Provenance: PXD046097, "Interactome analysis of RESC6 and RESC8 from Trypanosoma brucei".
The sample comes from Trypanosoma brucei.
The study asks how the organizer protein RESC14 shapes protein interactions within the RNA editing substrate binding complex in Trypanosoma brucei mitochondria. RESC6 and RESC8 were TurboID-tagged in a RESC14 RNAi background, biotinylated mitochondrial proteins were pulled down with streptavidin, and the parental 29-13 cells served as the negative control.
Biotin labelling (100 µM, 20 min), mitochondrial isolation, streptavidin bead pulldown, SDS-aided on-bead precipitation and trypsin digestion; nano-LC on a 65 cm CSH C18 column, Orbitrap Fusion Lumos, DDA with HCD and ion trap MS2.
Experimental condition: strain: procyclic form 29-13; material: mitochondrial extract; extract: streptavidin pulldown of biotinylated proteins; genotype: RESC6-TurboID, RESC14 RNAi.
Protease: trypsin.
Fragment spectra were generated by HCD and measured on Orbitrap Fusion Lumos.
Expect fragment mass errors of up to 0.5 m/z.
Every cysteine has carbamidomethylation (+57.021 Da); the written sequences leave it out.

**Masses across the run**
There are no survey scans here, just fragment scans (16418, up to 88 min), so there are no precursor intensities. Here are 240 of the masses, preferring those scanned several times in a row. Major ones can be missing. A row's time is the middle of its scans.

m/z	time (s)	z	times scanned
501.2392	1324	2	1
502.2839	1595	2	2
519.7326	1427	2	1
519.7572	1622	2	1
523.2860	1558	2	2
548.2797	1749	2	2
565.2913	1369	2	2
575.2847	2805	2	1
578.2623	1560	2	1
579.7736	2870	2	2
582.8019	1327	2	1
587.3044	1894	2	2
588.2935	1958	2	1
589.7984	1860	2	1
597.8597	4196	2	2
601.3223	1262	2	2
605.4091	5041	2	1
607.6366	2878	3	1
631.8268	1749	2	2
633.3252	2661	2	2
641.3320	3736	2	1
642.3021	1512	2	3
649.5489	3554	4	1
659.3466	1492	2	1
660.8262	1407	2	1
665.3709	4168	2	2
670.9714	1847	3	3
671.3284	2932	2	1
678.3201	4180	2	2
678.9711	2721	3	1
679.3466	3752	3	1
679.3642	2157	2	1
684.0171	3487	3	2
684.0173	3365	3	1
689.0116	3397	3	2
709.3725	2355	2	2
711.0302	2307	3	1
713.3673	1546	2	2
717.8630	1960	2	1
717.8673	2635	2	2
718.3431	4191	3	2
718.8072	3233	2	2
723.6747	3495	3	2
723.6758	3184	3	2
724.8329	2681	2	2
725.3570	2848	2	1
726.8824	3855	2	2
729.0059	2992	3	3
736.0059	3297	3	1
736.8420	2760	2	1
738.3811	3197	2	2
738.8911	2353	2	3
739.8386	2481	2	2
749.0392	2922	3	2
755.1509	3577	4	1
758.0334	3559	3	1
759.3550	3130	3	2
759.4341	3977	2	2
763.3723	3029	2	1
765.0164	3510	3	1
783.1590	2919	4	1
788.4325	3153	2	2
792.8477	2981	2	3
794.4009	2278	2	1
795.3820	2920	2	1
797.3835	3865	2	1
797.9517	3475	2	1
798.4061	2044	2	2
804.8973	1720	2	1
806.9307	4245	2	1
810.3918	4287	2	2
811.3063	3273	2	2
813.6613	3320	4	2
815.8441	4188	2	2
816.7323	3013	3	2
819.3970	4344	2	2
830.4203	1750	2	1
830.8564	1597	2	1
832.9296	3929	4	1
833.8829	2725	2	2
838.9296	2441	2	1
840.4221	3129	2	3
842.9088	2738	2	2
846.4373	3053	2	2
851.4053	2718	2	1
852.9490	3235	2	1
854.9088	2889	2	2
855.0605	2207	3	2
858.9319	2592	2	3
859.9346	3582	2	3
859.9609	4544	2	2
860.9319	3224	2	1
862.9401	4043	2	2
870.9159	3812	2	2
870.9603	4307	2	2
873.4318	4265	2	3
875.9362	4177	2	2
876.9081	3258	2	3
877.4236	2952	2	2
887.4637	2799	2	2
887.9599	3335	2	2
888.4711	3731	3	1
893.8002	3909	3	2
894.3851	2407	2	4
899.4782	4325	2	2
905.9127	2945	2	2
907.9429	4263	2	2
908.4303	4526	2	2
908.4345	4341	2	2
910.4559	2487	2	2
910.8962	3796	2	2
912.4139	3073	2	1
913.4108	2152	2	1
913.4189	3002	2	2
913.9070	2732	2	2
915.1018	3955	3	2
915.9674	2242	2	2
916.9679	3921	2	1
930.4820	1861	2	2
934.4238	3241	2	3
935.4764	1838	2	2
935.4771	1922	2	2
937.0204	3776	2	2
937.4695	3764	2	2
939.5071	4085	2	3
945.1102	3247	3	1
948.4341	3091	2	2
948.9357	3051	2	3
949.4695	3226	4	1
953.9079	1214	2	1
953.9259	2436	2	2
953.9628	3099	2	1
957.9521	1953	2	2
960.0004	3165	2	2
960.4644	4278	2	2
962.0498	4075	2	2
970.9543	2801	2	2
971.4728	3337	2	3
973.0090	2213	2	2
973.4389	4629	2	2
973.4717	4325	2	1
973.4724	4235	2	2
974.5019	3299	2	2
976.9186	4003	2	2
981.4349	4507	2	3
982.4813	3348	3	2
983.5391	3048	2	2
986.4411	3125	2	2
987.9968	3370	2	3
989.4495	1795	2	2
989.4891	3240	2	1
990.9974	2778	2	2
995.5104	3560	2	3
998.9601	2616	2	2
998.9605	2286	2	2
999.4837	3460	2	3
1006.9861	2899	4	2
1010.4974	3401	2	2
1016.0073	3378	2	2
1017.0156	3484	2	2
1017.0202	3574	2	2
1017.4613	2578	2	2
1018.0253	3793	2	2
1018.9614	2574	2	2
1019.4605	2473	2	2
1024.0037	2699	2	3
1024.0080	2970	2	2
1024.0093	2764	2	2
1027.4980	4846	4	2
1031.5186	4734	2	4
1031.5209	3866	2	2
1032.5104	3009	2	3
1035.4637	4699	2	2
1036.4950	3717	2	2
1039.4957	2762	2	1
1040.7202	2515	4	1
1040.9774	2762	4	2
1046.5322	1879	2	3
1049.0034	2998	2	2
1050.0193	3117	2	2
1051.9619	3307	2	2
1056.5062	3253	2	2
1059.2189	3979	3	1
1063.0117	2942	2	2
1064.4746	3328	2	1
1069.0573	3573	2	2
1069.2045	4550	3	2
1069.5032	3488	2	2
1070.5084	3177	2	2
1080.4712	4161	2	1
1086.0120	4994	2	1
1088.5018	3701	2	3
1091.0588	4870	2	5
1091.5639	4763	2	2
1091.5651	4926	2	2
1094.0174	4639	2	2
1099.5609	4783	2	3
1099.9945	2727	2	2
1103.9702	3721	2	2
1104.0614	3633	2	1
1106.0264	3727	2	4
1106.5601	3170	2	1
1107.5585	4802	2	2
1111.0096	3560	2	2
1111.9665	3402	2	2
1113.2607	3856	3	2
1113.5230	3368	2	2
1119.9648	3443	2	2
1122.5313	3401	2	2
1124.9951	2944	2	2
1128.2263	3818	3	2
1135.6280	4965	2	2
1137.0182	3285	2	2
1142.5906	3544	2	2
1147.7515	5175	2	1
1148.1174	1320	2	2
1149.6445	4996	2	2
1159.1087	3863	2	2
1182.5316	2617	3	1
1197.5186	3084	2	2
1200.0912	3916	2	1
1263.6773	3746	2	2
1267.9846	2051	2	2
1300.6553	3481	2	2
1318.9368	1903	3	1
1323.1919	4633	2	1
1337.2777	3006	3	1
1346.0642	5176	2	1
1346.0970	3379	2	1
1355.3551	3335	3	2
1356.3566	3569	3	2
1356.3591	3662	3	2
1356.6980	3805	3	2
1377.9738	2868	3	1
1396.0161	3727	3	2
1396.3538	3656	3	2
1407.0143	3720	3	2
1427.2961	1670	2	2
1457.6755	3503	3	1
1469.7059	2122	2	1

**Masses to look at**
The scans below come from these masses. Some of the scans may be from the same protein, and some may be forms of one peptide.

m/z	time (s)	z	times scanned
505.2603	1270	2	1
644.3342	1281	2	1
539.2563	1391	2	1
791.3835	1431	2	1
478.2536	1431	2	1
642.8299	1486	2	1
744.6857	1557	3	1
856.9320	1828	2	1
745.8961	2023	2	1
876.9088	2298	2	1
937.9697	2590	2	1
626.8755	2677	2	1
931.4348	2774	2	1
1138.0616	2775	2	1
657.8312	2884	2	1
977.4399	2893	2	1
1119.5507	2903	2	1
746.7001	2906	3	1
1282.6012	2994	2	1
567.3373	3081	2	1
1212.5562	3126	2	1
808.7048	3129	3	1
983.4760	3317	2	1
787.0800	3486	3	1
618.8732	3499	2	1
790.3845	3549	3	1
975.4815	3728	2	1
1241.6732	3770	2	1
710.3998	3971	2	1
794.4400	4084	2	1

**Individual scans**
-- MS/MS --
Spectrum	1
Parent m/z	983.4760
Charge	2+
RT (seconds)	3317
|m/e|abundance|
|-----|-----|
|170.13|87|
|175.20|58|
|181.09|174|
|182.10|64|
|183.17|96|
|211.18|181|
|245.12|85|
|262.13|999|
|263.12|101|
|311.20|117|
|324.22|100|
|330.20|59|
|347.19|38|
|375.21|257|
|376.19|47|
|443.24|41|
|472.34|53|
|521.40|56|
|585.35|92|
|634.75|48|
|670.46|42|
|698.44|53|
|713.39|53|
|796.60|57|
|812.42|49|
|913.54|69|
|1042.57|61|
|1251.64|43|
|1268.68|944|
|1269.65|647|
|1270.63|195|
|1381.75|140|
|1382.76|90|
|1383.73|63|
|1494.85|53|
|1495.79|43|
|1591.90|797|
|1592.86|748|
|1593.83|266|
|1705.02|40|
Fragment assignments: 175.20 = y1, 245.12 = b2-17, 262.13 = b2, 347.19 = a3, 375.21 = b3, 376.19 = b3 13C, 472.34 = b4, 585.35 = b5, 634.75 = y11^2, 670.46 = a6, 698.44 = b6, 713.39 = y6, 796.60 = y14^2, 812.42 = y7, 913.54 = y8, 1042.57 = y9, 1251.64 = y11-17, 1268.68 = y11, 1269.65 = y11 13C, 1381.75 = y12, 1382.76 = y12 13C, 1494.85 = y13, 1495.79 = y13 13C, 1591.90 = y14, 1592.86 = y14 13C
Best hit: NM(ox)IPLLPEETVCGYASR [0.98]
Protein: Uncharacterized protein (Tb10.70.1620, Q38B62)

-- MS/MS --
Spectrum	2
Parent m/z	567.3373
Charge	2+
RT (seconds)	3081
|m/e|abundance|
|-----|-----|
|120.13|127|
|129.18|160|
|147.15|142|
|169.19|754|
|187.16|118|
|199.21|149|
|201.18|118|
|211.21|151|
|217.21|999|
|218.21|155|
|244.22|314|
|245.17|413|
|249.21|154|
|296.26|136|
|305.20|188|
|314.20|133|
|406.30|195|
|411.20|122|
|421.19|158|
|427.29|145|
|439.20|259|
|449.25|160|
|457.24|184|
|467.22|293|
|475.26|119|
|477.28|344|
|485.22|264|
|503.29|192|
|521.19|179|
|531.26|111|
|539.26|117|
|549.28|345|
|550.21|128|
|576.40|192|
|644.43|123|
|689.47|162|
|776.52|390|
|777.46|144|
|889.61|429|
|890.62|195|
Fragment assignments: 129.18 = y1-18, 147.15 = y1, 201.18 = y2-17, 217.21 = a2, 218.21 = y2, 245.17 = b2, 305.20 = y3, 406.30 = y4, 427.29 = b4-18, 477.28 = y5, 576.40 = y6, 689.47 = y7, 776.52 = y8, 777.46 = y8 13C, 889.61 = y9, 890.62 = y9 13C
Best hit: IMLSLVATSAK [0.99]
Protein: Uncharacterized protein (Tb10.70.1620, Q38B62)

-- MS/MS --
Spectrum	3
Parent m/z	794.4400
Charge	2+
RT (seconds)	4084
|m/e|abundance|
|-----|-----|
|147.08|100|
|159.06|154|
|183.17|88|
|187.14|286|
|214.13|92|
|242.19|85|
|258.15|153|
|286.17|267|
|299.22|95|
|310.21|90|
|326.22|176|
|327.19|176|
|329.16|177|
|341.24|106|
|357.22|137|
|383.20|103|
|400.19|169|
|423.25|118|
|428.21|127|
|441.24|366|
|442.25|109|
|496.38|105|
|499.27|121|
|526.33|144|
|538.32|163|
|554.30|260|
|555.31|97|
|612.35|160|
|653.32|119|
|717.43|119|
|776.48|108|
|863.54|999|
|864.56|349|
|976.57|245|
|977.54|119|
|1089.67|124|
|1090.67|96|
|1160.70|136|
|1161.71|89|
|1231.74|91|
Fragment assignments: 147.08 = y1, 159.06 = a2, 187.14 = b2, 258.15 = a3, 286.17 = b3, 310.21 = y2, 329.16 = a4, 357.22 = b4, 400.19 = a5, 423.25 = y3, 428.21 = b5, 499.27 = b6, 538.32 = y4, 612.35 = b7, 653.32 = y5, 863.54 = y7, 864.56 = y7 13C, 976.57 = y8, 977.54 = y8 13C, 1089.67 = y9, 1090.67 = y9 13C, 1160.70 = y10, 1161.71 = y10 13C, 1231.74 = y11
Best hit: GEVAAALIPLDDLYK [0.99]
Protein: Uncharacterized protein (Tb11.02.0800, Q386I2)

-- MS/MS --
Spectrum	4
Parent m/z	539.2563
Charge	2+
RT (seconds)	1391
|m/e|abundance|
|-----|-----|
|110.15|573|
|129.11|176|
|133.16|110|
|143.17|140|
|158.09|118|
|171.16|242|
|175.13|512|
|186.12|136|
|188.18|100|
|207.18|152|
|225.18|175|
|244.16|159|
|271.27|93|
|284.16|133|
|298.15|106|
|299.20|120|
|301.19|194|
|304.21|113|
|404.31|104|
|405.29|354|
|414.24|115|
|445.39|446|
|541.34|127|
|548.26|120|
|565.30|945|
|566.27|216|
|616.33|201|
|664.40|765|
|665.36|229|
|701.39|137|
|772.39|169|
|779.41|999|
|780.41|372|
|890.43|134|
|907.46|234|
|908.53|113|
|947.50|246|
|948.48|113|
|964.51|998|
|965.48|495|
Fragment assignments: 143.17 = a2, 158.09 = y1-17, 171.16 = b2, 175.13 = y1, 271.27 = a3, 299.20 = b3, 304.21 = y2, 405.29 = y3, 414.24 = b4, 445.39 = y7-18^2, 548.26 = y4-17, 565.30 = y4, 566.27 = y4 13C, 664.40 = y5, 665.36 = y5 13C, 779.41 = y6, 780.41 = y6 13C, 890.43 = y7-17, 907.46 = y7, 908.53 = y7 13C, 964.51 = y8, 965.48 = y8 13C
Best hit: LGQDVCTER [0.99]
Protein: Nodulin-like domain-containing protein (Tb07.10C21.20, Q582K8)

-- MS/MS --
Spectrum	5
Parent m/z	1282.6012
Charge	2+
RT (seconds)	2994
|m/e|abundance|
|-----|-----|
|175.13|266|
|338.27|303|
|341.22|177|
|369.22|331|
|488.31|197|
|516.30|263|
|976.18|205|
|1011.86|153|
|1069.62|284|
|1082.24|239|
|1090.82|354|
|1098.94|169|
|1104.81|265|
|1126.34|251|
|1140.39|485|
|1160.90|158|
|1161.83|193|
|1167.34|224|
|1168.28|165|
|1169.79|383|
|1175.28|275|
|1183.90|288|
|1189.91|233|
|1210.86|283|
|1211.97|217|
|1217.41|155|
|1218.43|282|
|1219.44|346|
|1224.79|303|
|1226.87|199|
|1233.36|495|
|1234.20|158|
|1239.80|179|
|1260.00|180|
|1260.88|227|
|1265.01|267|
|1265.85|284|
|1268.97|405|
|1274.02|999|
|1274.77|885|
Fragment assignments: none made
Best hit: none found

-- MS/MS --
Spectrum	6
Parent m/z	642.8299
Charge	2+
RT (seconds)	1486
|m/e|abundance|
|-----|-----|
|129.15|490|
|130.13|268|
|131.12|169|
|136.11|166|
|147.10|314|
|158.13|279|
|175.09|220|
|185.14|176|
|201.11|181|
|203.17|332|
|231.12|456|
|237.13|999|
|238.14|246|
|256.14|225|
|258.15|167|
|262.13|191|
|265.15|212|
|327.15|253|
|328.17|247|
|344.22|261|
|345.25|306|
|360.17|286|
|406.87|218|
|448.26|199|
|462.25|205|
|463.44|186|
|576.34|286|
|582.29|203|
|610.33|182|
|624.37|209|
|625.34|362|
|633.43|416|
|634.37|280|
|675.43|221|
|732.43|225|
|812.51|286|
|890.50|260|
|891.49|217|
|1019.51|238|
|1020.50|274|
Fragment assignments: 129.15 = y1-18, 147.10 = y1, 203.17 = a2, 231.12 = b2, 258.15 = y2-18, 360.17 = b3, 406.87 = y7^2, 448.26 = y4, 576.34 = y5, 582.29 = a5, 610.33 = b5, 633.43 = parent-18^2, 675.43 = y6, 812.51 = y7
Best hit: TEELHVQTAEK [0.99]
Protein: Uncharacterized protein (Tb11.02.0800, Q386I2)

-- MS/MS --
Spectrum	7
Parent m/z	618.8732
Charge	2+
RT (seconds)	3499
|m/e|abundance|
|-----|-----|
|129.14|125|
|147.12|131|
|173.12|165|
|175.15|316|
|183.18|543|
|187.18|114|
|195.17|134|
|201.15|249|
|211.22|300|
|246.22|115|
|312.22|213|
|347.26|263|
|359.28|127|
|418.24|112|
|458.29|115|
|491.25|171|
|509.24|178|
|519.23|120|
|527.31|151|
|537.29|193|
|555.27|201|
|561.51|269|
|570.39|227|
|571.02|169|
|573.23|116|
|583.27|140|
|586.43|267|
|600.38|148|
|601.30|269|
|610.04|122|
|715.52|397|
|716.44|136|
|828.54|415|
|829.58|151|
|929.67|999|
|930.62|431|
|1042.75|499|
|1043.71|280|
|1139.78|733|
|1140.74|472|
Fragment assignments: 175.15 = y1, 195.17 = b2, 246.22 = y2, 359.28 = y3, 458.29 = y4, 561.51 = y10-18^2, 570.39 = y10^2, 586.43 = y5, 610.04 = parent-18^2, 715.52 = y6, 716.44 = y6 13C, 828.54 = y7, 829.58 = y7 13C, 929.67 = y8, 930.62 = y8 13C, 1042.75 = y9, 1043.71 = y9 13C, 1139.78 = y10, 1140.74 = y10 13C
Best hit: PPLTLEQVLAR [0.99]
Protein: Uncharacterized protein (Tb10.61.2890, Q388K0)

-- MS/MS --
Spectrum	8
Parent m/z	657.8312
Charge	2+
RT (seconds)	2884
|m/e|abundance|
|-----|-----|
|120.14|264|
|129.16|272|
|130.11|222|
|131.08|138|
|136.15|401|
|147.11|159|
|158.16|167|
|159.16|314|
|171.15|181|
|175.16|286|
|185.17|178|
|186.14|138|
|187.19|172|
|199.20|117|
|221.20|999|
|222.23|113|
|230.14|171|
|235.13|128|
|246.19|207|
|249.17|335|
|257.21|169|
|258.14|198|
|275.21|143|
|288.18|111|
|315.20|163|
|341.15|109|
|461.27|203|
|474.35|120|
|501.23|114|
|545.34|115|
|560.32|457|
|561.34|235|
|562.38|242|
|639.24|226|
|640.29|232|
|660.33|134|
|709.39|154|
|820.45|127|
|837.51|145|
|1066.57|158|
Fragment assignments: 120.14 = immonium F, 129.16 = y1-18, 147.11 = y1, 159.16 = immonium W, 221.20 = a2, 249.17 = b2, 257.21 = y2-18, 258.14 = y2-17, 275.21 = y2, 461.27 = y3 or b4-17, 545.34 = y4-17, 562.38 = y4, 709.39 = y5, 820.45 = y6-17, 837.51 = y6, 1066.57 = y8
Best hit: TFTQQFTWQK [0.99]
Protein: Uncharacterized protein (Tb11.02.0800, Q386I2)

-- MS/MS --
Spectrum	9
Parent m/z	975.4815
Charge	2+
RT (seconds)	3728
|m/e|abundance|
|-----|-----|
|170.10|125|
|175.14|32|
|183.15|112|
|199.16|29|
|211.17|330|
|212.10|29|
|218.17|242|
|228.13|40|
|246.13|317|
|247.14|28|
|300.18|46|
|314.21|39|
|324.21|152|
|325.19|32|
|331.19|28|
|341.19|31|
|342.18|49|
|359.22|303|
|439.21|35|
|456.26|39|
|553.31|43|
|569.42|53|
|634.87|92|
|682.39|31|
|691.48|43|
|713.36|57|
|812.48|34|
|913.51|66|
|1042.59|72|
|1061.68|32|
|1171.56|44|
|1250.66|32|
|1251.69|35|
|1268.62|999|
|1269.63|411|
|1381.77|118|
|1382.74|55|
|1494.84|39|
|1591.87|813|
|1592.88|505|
Compared with scan 1, this peptide measures about 15.99 Da lighter. Shared peaks include that scan's y7, y8, y9, y11, y11^2, y12, y13 and y14. Shifted by that mass: that scan's b2 to 246.13, b3 to 359.22, b4 to 456.26, b5 to 569.42.
Fragment assignments: 175.14 = y1, 218.17 = a2, 228.13 = b2-18, 246.13 = b2, 331.19 = a3, 341.19 = b3-18, 342.18 = b3-17, 359.22 = b3, 439.21 = b4-17, 456.26 = b4, 553.31 = y5, 569.42 = b5, 634.87 = y11^2, 691.48 = y12^2, 713.36 = y6, 812.48 = y7, 913.51 = y8, 1042.59 = y9, 1171.56 = y10, 1250.66 = y11-18, 1251.69 = y11-17, 1268.62 = y11, 1269.63 = y11 13C, 1381.77 = y12, 1382.74 = y12 13C, 1494.84 = y13, 1591.87 = y14, 1592.88 = y14 13C
Best hit: NMIPLLPEETVCGYASR [0.99]
Protein: Uncharacterized protein (Tb10.70.1620, Q38B62)

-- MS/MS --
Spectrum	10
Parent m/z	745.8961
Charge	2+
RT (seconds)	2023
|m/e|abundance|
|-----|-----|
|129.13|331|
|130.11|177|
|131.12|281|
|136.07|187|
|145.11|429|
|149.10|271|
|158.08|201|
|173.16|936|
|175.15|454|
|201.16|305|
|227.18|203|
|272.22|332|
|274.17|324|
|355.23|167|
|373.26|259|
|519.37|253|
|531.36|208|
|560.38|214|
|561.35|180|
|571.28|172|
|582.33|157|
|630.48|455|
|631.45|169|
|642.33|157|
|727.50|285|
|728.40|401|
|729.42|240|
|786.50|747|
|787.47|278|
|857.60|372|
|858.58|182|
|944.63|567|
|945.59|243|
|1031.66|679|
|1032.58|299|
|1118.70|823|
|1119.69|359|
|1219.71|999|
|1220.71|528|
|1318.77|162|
Fragment assignments: 145.11 = a2, 158.08 = y1-17, 173.16 = b2, 175.15 = y1, 272.22 = b3, 274.17 = y2, 355.23 = b4-18, 373.26 = b4, 519.37 = a6, 531.36 = y4, 630.48 = y5, 631.45 = y5 13C, 786.50 = y7, 787.47 = y7 13C, 857.60 = y8, 858.58 = y8 13C, 944.63 = y9, 945.59 = y9 13C, 1031.66 = y10, 1032.58 = y10 13C, 1118.70 = y11, 1119.69 = y11 13C, 1219.71 = y12, 1220.71 = y12 13C, 1318.77 = y13
Best hit: TAVTSSSAGVVQEVR [0.99]
Protein: Uncharacterized protein (Tb11.02.0800, Q386I2)

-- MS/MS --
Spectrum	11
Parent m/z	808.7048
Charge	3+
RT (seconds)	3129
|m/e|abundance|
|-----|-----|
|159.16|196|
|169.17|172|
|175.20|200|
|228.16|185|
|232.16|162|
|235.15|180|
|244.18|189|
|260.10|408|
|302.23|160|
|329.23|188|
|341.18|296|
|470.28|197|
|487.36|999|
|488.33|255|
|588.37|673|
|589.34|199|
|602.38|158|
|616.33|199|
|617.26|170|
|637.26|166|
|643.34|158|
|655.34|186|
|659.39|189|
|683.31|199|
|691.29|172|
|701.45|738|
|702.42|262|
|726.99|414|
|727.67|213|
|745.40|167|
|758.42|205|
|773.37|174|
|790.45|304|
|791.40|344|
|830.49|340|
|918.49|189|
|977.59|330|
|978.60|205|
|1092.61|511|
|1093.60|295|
Fragment assignments: 175.20 = y1, 232.16 = a2, 244.18 = y2-18 or y5^2, 260.10 = b2, 302.23 = y3-17, 329.23 = a3, 470.28 = y5-17, 487.36 = y5, 488.33 = y5 13C, 588.37 = y6, 589.34 = y6 13C, 683.31 = b7-18, 701.45 = y7, 702.42 = y7 13C, 830.49 = y8, 918.49 = b9, 977.59 = y9, 978.60 = y9 13C, 1092.61 = y10, 1093.60 = y10 13C
Best hit: VCPAGDTCGVESVDFELTPAGSR [0.90]
Protein: Uncharacterized protein (Tb10.70.1620, Q38B62)

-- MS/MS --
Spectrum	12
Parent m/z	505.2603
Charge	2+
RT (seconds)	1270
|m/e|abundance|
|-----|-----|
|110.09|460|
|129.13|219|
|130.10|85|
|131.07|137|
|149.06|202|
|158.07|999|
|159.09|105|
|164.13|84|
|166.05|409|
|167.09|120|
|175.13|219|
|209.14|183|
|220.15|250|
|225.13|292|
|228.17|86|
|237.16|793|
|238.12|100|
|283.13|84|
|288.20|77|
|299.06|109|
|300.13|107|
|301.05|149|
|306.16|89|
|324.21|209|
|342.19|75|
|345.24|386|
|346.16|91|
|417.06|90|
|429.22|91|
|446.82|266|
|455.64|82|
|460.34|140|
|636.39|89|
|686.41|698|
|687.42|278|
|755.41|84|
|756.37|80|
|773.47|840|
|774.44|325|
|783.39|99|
Fragment assignments: 110.09 = immonium H, 175.13 = y1, 209.14 = a2, 228.17 = y2-18, 237.16 = b2, 306.16 = b3-18, 324.21 = b3, 345.24 = y3, 460.34 = y4, 686.41 = y6, 687.42 = y6 13C, 755.41 = y7-18, 773.47 = y7, 774.44 = y7 13C
Best hit: VHSPEDVAR [0.99]
Protein: Uncharacterized protein (Tb10.70.1620, Q38B62)

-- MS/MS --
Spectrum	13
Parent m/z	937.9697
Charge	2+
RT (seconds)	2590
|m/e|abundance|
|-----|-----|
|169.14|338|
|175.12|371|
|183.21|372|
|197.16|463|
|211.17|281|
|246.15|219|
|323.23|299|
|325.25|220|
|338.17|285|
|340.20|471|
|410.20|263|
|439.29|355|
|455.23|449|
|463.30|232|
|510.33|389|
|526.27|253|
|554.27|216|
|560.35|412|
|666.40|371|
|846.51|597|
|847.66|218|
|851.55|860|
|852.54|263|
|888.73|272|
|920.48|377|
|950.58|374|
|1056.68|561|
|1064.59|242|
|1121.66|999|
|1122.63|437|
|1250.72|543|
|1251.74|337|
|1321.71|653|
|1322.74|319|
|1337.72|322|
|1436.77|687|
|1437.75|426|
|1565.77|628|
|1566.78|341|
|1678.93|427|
Fragment assignments: 169.14 = a2, 175.12 = y1, 197.16 = b2, 338.17 = y2, 439.29 = y3 or b4, 510.33 = y4, 526.27 = a5, 554.27 = b5, 666.40 = y6, 851.55 = y8, 852.54 = y8 13C, 888.73 = y17^2, 950.58 = y9, 1064.59 = y10, 1121.66 = y11, 1122.63 = y11 13C, 1250.72 = y12, 1251.74 = y12 13C, 1321.71 = y13, 1322.74 = y13 13C, 1436.77 = y14, 1437.75 = y14 13C, 1565.77 = y15, 1566.78 = y15 13C, 1678.93 = y16
Best hit: VPLEDAEGNVGQGVATYR [0.99]
Protein: Heat shock 70 kDa protein, putative (Tb07.29K4.60, Q57VU9)

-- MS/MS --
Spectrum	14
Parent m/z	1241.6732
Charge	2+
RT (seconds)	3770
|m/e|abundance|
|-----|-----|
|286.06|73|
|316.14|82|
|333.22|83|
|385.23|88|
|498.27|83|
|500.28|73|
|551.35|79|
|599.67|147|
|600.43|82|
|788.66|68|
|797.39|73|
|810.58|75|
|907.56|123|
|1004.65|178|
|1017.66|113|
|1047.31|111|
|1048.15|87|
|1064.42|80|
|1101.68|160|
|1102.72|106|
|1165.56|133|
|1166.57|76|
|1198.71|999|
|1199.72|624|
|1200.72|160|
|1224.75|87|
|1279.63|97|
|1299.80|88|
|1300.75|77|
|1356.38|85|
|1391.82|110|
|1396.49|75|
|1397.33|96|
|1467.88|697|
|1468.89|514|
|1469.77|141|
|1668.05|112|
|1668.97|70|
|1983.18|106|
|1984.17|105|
Fragment assignments: 286.06 = b3, 500.28 = b5, 797.39 = b8-18, 810.58 = y8, 907.56 = y9, 1004.65 = y10, 1101.68 = y11, 1102.72 = y11 13C, 1165.56 = b12-18, 1166.57 = b12-18 13C, 1198.71 = y12, 1199.72 = y12 13C, 1299.80 = y13, 1300.75 = y13 13C, 1467.88 = y15, 1468.89 = y15 13C, 1668.05 = y17, 1668.97 = y17 13C, 1983.18 = y20, 1984.17 = y20 13C
Best hit: GEVLTPAFSLPATPPPPPPPAVSSR [0.90]
Protein: Mitochondrial 3' processome subunit 3 (MPSS3, A0A120KVW2)

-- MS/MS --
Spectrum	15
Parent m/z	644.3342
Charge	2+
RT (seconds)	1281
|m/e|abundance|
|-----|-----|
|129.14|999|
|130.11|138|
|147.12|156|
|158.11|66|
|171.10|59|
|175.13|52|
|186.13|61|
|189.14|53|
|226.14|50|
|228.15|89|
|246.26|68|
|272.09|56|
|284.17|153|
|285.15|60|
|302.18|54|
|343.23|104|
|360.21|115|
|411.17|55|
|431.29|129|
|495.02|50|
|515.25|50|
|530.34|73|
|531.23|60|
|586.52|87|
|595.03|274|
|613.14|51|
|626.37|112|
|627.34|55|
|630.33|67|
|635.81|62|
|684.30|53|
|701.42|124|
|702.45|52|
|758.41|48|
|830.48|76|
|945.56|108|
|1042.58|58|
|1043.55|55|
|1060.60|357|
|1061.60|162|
Fragment assignments: 129.14 = y1-18, 147.12 = y1, 228.15 = b2, 246.26 = y2, 343.23 = b3, 360.21 = y3, 431.29 = y4, 530.34 = y5, 595.03 = y11^2, 626.37 = b6-18 or y6-18, 684.30 = y7-17, 701.42 = y7, 702.45 = y7 13C, 758.41 = b7, 830.48 = y8, 945.56 = y9, 1060.60 = y10, 1061.60 = y10 13C
Best hit: VKDDEGNVANVK [0.99]
Protein: Elongation factor G, mitochondrial (Tb10.70.2190, Q38BA0)

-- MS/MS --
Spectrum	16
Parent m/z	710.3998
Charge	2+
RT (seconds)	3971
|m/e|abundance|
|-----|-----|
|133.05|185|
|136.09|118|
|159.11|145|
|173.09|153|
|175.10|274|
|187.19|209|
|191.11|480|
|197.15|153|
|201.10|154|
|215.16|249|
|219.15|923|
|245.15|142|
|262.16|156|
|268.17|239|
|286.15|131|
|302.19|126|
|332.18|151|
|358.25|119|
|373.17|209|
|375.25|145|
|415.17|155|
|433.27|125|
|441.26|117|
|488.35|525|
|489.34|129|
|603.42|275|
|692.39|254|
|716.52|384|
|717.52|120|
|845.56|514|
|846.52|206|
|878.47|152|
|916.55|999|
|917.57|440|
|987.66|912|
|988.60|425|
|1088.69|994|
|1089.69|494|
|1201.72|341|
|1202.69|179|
Fragment assignments: 175.10 = y1, 191.11 = a2, 201.10 = b2-18, 219.15 = b2, 245.15 = y2-17, 262.16 = y2, 332.18 = b3, 358.25 = y3-17, 375.25 = y3, 433.27 = b4, 488.35 = y4, 489.34 = y4 13C, 603.42 = y5, 716.52 = y6, 717.52 = y6 13C, 845.56 = y7, 846.52 = y7 13C, 916.55 = y8, 917.57 = y8 13C, 987.66 = y9, 988.60 = y9 13C, 1088.69 = y10, 1089.69 = y10 13C, 1201.72 = y11, 1202.69 = y11 13C
Best hit: FALTAAEIDLLSR [0.99]
Protein: EF-hand domain-containing protein (Tb11.02.4320, Q385C3)

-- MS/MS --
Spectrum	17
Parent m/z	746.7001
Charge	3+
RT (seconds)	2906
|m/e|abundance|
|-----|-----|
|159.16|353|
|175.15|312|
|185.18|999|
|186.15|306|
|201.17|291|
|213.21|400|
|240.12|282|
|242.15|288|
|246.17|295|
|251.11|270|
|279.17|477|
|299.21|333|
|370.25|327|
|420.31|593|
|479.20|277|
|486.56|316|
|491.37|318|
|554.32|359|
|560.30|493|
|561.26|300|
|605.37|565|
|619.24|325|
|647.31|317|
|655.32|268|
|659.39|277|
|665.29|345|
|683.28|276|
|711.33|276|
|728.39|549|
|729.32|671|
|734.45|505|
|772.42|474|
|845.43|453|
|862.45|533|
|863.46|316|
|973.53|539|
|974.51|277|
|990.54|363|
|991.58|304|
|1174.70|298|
Fragment assignments: 185.18 = a2, 213.21 = b2, 242.15 = a3 or y2-18, 246.17 = y4^2, 420.31 = y3, 491.37 = y4, 605.37 = y5, 734.45 = y6, 772.42 = b9, 862.45 = y7, 863.46 = y7 13C, 990.54 = y8, 1174.70 = y10
Best hit: VLGGASTADYEALQQENACLK [0.90]
Protein: c-Myc-binding protein (Tb09.211.0775, Q38E79)

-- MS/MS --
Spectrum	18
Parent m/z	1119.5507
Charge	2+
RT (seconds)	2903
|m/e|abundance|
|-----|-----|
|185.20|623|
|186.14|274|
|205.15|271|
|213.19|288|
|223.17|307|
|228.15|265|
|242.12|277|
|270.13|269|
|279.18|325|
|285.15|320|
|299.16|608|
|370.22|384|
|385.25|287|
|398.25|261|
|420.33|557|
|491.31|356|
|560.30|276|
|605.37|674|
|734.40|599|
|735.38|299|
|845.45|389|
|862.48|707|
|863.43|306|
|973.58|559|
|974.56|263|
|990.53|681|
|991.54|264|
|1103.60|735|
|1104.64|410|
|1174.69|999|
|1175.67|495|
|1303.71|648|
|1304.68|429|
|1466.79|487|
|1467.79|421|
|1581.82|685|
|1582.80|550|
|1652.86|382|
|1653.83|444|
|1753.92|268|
Same neutral mass as scan 17, in a different charge state and at about the same time. The peaks in common include that scan's b2, y3, y4, y5, y6, y7, y8 and y10.
Fragment assignments: 185.20 = a2, 213.19 = b2, 242.12 = a3 or y2-18, 270.13 = b3, 398.25 = b5, 420.33 = y3, 491.31 = y4, 605.37 = y5, 734.40 = y6, 735.38 = y6 13C, 845.45 = y7-17, 862.48 = y7, 863.43 = y7 13C, 990.53 = y8, 991.54 = y8 13C, 1103.60 = y9, 1104.64 = y9 13C, 1174.69 = y10, 1175.67 = y10 13C, 1303.71 = y11, 1304.68 = y11 13C, 1466.79 = y12, 1467.79 = y12 13C, 1581.82 = y13, 1582.80 = y13 13C, 1652.86 = y14, 1653.83 = y14 13C, 1753.92 = y15
Best hit: VLGGASTADYEALQQENACLK [0.99]
Protein: c-Myc-binding protein (Tb09.211.0775, Q38E79)

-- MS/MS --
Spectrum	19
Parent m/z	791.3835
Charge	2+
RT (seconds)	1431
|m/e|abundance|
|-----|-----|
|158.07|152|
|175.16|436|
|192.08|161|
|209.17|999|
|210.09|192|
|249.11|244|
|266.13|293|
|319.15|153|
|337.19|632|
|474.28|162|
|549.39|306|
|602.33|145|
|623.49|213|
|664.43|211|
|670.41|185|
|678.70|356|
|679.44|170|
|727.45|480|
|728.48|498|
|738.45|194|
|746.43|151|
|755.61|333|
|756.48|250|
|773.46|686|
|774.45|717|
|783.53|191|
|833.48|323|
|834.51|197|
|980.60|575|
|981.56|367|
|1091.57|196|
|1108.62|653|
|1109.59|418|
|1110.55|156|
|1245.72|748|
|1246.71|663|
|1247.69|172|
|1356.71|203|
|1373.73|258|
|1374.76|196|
Fragment assignments: 158.07 = y1-17, 175.16 = y1, 209.17 = b2, 319.15 = b3-18, 337.19 = b3, 474.28 = b4, 602.33 = b5, 623.49 = y10^2, 746.43 = y6, 833.48 = y7, 834.51 = y7 13C, 980.60 = y8, 981.56 = y8 13C, 1091.57 = y9-17, 1108.62 = y9, 1109.59 = y9 13C, 1245.72 = y10, 1246.71 = y10 13C, 1356.71 = y11-17, 1373.73 = y11, 1374.76 = y11 13C
Best hit: AHQHQFSSQLQDR [0.99]
Protein: Uncharacterized protein (Tb11.02.0800, Q386I2)

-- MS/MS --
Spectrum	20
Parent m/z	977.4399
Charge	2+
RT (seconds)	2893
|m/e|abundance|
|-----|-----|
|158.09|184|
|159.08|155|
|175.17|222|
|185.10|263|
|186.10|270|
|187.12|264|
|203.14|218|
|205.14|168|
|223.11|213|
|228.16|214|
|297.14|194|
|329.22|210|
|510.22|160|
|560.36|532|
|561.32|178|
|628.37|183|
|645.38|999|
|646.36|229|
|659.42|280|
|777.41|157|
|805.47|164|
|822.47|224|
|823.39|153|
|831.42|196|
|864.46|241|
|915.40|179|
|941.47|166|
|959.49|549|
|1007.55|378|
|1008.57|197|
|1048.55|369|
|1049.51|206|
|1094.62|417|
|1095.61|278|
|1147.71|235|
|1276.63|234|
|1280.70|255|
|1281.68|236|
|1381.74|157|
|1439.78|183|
Fragment assignments: 158.09 = y1-17, 175.17 = y1, 628.37 = y5-17, 645.38 = y5, 646.36 = y5 13C, 831.42 = y7, 1048.55 = y9, 1049.51 = y9 13C, 1147.71 = y10, 1276.63 = y11, 1439.78 = y12
Best hit: AEEGQYEVGCSVPPEFR [0.99]
Protein: Uncharacterized protein (Tb10.70.1620, Q38B62)

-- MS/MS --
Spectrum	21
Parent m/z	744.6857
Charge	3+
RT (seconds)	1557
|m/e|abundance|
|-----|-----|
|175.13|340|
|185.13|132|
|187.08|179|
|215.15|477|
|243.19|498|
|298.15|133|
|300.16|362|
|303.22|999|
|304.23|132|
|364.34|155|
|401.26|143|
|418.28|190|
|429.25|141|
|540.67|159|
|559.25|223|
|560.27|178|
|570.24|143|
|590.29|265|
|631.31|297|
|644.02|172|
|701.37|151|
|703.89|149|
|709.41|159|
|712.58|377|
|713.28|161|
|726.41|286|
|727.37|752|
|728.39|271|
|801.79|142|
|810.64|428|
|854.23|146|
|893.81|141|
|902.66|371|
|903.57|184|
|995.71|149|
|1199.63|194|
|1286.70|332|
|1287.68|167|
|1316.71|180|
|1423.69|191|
Fragment assignments: 175.13 = y1, 215.15 = a2, 243.19 = b2, 300.16 = b3, 303.22 = y2, 364.34 = y6^2, 401.26 = y3-17 or a4, 418.28 = y3, 429.25 = b4, 540.67 = y15^3, 590.29 = y5, 644.02 = y12^2, 709.41 = y6-18, 712.58 = y13^2, 727.37 = y6, 728.39 = y6 13C, 810.64 = y15^2, 854.23 = y16^2, 902.66 = y17^2, 995.71 = y19^2, 1199.63 = y11, 1286.70 = y12, 1423.69 = y13
Best hit: LEGEPSPVHSGTNSLHGDDQR [0.99]
Protein: Uncharacterized protein (Tb11.02.0800, Q386I2)

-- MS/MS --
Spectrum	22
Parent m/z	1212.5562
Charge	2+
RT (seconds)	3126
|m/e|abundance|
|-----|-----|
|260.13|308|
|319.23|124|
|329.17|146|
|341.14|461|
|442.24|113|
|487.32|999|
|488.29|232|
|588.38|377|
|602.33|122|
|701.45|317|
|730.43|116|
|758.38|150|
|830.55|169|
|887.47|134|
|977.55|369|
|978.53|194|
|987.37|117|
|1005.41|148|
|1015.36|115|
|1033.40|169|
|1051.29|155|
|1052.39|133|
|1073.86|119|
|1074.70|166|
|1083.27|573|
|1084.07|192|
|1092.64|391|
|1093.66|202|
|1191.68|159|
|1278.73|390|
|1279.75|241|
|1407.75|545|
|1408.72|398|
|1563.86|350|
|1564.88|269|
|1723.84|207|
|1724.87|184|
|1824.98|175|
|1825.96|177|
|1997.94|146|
Same neutral mass as scan 11, in a different charge state and at about the same time. The peaks in common include scan 11's b2, y5, y6, y7, y8, y9 and y10.
Fragment assignments: 260.13 = b2, 319.23 = y3, 329.17 = a3, 487.32 = y5, 488.29 = y5 13C, 588.38 = y6, 701.45 = y7, 830.55 = y8, 977.55 = y9, 978.53 = y9 13C, 1083.27 = y21^2, 1092.64 = y10, 1093.66 = y10 13C, 1191.68 = y11, 1278.73 = y12, 1279.75 = y12 13C, 1407.75 = y13, 1408.72 = y13 13C, 1563.86 = y15, 1564.88 = y15 13C, 1723.84 = y16, 1724.87 = y16 13C, 1824.98 = y17, 1825.96 = y17 13C
Best hit: VCPAGDTCGVESVDFELTPAGSR [0.99]
Protein: Uncharacterized protein (Tb10.70.1620, Q38B62)

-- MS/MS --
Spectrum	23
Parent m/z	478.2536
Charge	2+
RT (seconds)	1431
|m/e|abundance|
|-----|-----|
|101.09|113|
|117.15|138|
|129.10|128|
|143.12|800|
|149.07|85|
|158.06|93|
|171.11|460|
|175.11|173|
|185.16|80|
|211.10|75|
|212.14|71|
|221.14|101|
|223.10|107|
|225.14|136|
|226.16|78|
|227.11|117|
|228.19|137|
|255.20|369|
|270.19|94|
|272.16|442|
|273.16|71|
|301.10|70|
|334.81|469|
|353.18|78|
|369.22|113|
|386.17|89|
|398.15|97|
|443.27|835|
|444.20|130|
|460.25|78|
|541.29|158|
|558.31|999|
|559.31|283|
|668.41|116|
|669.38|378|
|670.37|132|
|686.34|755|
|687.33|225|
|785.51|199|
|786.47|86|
Fragment assignments: 143.12 = a2, 158.06 = y1-17, 171.11 = b2, 175.11 = y1, 255.20 = y2-17, 270.19 = b3, 272.16 = y2, 369.22 = y3-17, 386.17 = y3, 398.15 = b4, 443.27 = y4, 444.20 = y4 13C, 541.29 = y5-17, 558.31 = y5, 559.31 = y5 13C, 686.34 = y6, 687.33 = y6 13C, 785.51 = y7, 786.47 = y7 13C
Best hit: GLVQN(deam)GNPR [0.85]; else other [0.15]
Protein: Uncharacterized protein (Tb10.70.1620, Q38B62)

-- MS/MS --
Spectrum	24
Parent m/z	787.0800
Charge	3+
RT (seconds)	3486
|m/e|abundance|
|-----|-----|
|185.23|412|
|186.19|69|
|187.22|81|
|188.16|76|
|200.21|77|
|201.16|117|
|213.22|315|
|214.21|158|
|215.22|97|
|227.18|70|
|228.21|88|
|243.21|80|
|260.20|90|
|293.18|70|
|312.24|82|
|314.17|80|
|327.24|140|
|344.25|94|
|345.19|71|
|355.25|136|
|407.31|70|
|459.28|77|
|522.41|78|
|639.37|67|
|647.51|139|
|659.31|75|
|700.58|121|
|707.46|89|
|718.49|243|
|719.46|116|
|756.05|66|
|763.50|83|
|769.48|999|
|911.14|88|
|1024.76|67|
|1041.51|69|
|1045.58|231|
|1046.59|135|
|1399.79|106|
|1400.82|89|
Fragment assignments: 185.23 = a2, 213.22 = b2, 243.21 = y2-17, 260.20 = y2, 312.24 = b3, 407.31 = y3, 700.58 = y12^2, 718.49 = y6, 719.46 = y6 13C, 756.05 = y13-18^2, 911.14 = y15^2, 1024.76 = y17^2, 1041.51 = b18-18^2, 1045.58 = y9, 1046.59 = y9 13C, 1399.79 = y12, 1400.82 = y12 13C
Best hit: VLVNLYEEPEKPDDPVDFIK [0.99]
Protein: c-Myc-binding protein (Tb09.211.0775, Q38E79)

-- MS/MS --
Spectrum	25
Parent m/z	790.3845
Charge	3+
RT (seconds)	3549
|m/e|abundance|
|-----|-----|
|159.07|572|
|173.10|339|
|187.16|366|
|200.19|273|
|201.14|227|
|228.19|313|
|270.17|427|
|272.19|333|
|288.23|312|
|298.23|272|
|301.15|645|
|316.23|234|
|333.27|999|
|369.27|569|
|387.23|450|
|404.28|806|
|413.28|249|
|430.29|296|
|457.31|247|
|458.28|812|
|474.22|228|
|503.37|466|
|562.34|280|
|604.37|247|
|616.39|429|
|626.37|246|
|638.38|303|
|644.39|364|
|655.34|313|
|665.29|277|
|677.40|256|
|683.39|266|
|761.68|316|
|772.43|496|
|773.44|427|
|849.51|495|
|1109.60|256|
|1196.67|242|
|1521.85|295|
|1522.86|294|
Fragment assignments: 173.10 = b2, 301.15 = b3, 387.23 = y3-17, 404.28 = y3, 457.31 = b5, 562.34 = y5, 638.38 = y17^3, 655.34 = y12^2, 677.40 = y6, 683.39 = b7-17, 761.68 = y14^2, 849.51 = y8, 1109.60 = y10, 1196.67 = y11, 1521.85 = y14, 1522.86 = y14 13C
Best hit: TAQVGQDFPDLSFLGDDTGTRK selected as M+1 [0.55]; else TAQVGQ(deam)DFPDLSFLGDDTGTRK [0.45]
The extra dalton could be deamidation or an isotope peak.
Protein: Uncharacterized protein (Tb03.48K5.740, Q582N9)

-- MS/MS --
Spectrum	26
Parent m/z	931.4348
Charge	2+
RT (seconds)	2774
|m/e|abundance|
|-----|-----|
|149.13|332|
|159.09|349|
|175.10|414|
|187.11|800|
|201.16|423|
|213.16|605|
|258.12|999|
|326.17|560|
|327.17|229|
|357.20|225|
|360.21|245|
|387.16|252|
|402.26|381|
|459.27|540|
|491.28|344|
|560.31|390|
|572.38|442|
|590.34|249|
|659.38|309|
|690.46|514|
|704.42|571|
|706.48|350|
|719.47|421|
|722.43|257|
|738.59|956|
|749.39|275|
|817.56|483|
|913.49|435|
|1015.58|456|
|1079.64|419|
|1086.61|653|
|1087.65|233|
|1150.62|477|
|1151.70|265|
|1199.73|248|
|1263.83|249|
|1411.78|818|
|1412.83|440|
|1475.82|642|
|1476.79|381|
Fragment assignments: 159.09 = a2, 175.10 = y1, 187.11 = b2, 258.12 = b3, 360.21 = y3-17, 387.16 = b4, 491.28 = y4, 572.38 = y5-18, 590.34 = y5, 704.42 = y6, 738.59 = y13^2, 817.56 = y7, 1079.64 = y9, 1150.62 = y10, 1151.70 = y10 13C, 1263.83 = y11, 1475.82 = y13, 1476.79 = y13 13C
Best hit: GEAEPDLAM(ox)DINVNTTR [0.99]
Protein: L-threonine 3-dehydrogenase, mitochondrial (Tb06.5F5.290, Q583Q5)

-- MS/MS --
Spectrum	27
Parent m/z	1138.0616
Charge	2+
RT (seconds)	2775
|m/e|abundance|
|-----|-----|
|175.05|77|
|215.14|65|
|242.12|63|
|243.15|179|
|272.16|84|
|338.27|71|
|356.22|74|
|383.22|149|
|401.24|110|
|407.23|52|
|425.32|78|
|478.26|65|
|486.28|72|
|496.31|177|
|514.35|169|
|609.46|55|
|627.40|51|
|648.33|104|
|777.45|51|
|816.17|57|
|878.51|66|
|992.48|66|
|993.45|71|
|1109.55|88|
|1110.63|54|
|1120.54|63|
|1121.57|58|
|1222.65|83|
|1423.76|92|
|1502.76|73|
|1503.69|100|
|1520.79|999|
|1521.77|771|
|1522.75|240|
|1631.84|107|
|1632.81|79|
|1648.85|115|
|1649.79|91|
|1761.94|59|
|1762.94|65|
Fragment assignments: 175.05 = y1, 215.14 = a2, 243.15 = b2, 338.27 = b3-18, 356.22 = b3, 425.32 = b4-18, 496.31 = b5-18, 514.35 = b5, 609.46 = b6-18, 627.40 = b6, 648.33 = y6, 777.45 = y7, 816.17 = y15-18^2, 878.51 = y8, 992.48 = y9, 1222.65 = y11, 1423.76 = y13, 1502.76 = y14-18, 1503.69 = y14-17, 1520.79 = y14, 1521.77 = y14 13C, 1631.84 = y15-17, 1632.81 = y15-17 13C, 1648.85 = y15, 1649.79 = y15 13C, 1761.94 = y16, 1762.94 = y16 13C
Best hit: ELISALQPSNTENTEGSTVER [0.99]
Protein: Uncharacterized protein (Tb11.02.0800, Q386I2)

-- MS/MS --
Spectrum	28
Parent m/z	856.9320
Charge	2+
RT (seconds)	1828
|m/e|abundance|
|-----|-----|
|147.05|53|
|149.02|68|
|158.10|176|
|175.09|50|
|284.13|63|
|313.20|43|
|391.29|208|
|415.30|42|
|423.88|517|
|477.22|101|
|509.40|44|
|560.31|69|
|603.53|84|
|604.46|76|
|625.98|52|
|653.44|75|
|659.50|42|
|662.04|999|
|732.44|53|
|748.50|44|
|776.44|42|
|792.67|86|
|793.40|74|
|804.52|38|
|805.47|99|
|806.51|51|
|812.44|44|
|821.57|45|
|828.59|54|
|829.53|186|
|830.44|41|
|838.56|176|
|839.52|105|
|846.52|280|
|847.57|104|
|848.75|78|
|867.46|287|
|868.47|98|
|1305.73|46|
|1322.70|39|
Fragment assignments: none made
Best hit: unknown

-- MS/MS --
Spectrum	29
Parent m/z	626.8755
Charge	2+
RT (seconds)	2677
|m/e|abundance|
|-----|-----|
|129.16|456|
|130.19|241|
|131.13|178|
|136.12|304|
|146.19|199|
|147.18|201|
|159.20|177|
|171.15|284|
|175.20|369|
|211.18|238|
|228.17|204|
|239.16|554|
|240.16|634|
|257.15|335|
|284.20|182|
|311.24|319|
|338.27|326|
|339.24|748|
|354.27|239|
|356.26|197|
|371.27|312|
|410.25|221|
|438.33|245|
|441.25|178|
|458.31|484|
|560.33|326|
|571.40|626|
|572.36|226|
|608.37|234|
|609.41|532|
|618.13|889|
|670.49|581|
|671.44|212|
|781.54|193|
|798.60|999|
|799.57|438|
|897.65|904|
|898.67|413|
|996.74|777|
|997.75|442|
Fragment assignments: 175.20 = y1, 239.16 = b2-18, 240.16 = b2-17, 257.15 = b2, 338.27 = b3-18, 339.24 = b3-17, 354.27 = y3-17, 356.26 = b3, 371.27 = y3, 438.33 = b4-17, 441.25 = y4-17, 458.31 = y4, 571.40 = y5, 572.36 = y5 13C, 618.13 = parent-18^2, 670.49 = y6, 671.44 = y6 13C, 781.54 = y7-17, 798.60 = y7, 799.57 = y7 13C, 897.65 = y8, 898.67 = y8 13C, 996.74 = y9, 997.75 = y9 13C
Best hit: QQVVQVLSPVR [0.99]
Protein: Uncharacterized protein (Tb11.02.0800, Q386I2)

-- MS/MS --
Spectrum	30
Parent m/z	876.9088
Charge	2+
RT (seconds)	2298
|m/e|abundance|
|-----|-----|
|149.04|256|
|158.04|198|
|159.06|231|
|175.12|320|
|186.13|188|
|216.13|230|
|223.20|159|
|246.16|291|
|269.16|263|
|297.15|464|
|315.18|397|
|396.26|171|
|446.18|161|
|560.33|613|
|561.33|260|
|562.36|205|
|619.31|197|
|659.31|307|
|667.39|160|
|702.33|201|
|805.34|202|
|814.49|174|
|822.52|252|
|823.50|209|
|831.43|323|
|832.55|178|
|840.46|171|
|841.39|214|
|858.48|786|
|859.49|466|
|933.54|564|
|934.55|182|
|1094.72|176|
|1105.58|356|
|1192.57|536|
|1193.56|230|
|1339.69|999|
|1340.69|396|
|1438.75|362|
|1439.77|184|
Fragment assignments: 175.12 = y1, 216.13 = b3, 297.15 = b4-18, 315.18 = b4, 396.26 = b5-18, 562.36 = y4, 619.31 = y5, 858.48 = y8-18, 859.49 = y8-18 13C, 933.54 = y9, 934.55 = b11, 1105.58 = y11, 1192.57 = y12, 1193.56 = y12 13C, 1339.69 = y13, 1340.69 = y13 13C, 1438.75 = y14, 1439.77 = y14 13C
Best hit: GGTVVFSGDGGTVGEEER [0.99]
Protein: Uncharacterized protein (Tb10.70.1620, Q38B62)

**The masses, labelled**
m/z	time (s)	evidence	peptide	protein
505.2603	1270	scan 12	VHSPEDVAR	Uncharacterized protein (Q38B62)
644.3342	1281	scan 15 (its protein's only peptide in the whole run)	VKDDEGNVANVK	Elongation factor G, mitochondrial (Q38BA0) (rests on one peptide)
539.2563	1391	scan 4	LGQDVCTER	Tb07.10C21.20
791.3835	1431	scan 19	AHQHQFSSQLQDR	Uncharacterized protein (Q386I2)
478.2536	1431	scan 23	GLVQN(deam)GNPR	Uncharacterized protein (Q38B62)
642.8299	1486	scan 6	TEELHVQTAEK	Uncharacterized protein (Q386I2)
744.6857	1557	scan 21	LEGEPSPVHSGTNSLHGDDQR	Uncharacterized protein (Q386I2)
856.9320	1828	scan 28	unknown	-
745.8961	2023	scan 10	TAVTSSSAGVVQEVR	Uncharacterized protein (Q386I2)
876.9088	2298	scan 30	GGTVVFSGDGGTVGEEER	Uncharacterized protein (Q38B62)
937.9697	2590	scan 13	VPLEDAEGNVGQGVATYR	Tb07.29K4.60
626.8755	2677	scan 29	QQVVQVLSPVR	Uncharacterized protein (Q386I2)
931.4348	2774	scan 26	GEAEPDLAM(ox)DINVNTTR	Tb06.5F5.290
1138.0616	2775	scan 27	ELISALQPSNTENTEGSTVER	Uncharacterized protein (Q386I2)
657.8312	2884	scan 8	TFTQQFTWQK	Uncharacterized protein (Q386I2)
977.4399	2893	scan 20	AEEGQYEVGCSVPPEFR	Uncharacterized protein (Q38B62)
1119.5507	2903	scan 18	VLGGASTADYEALQQENACLK	c-Myc-binding protein (Q38E79)
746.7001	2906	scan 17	VLGGASTADYEALQQENACLK	c-Myc-binding protein (Q38E79)
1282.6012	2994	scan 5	unknown	-
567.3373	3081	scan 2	IMLSLVATSAK	Uncharacterized protein (Q38B62)
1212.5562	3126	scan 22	VCPAGDTCGVESVDFELTPAGSR	Uncharacterized protein (Q38B62)
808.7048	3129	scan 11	VCPAGDTCGVESVDFELTPAGSR	Uncharacterized protein (Q38B62)
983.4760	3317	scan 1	NM(ox)IPLLPEETVCGYASR	Uncharacterized protein (Q38B62)
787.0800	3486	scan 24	VLVNLYEEPEKPDDPVDFIK	c-Myc-binding protein (Q38E79)
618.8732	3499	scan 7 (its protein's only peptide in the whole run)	PPLTLEQVLAR	Uncharacterized protein (Q388K0) (rests on one peptide)
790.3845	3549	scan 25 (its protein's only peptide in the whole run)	TAQVGQDFPDLSFLGDDTGTRK selected as M+1 (uncertain)	Tb03.48K5.740 (rests on one peptide)
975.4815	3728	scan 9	NMIPLLPEETVCGYASR	Uncharacterized protein (Q38B62)
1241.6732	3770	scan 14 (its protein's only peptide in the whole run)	GEVLTPAFSLPATPPPPPPPAVSSR	MPSS3 (rests on one peptide)
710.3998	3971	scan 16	FALTAAEIDLLSR	EF-hand domain-containing protein (Q385C3)
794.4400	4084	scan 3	GEVAAALIPLDDLYK	Uncharacterized protein (Q386I2)

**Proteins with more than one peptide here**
- Scans 1, 2, 9, 11, 12, 20, 22, 23 and 30: 7 peptides of Uncharacterized protein (Tb10.70.1620, Q38B62). These scans cover residues 85-93, 250-267, 289-311, 445-461, 522-538, 781-791 and 908-916 of its 1361 residues.
- Scans 3, 6, 8, 10, 19, 21, 27 and 29: 8 peptides of Uncharacterized protein (Tb11.02.0800, Q386I2). These scans cover residues 89-109, 409-429, 802-816, 912-922, 1241-1253, 1309-1318, 1351-1365 and 1389-1399 of its 1501 residues.
- Scans 17, 18 and 24: 2 peptides of c-Myc-binding protein (Tb09.211.0775, Q38E79). These scans cover residues 29-48 and 50-70 of its 84 residues.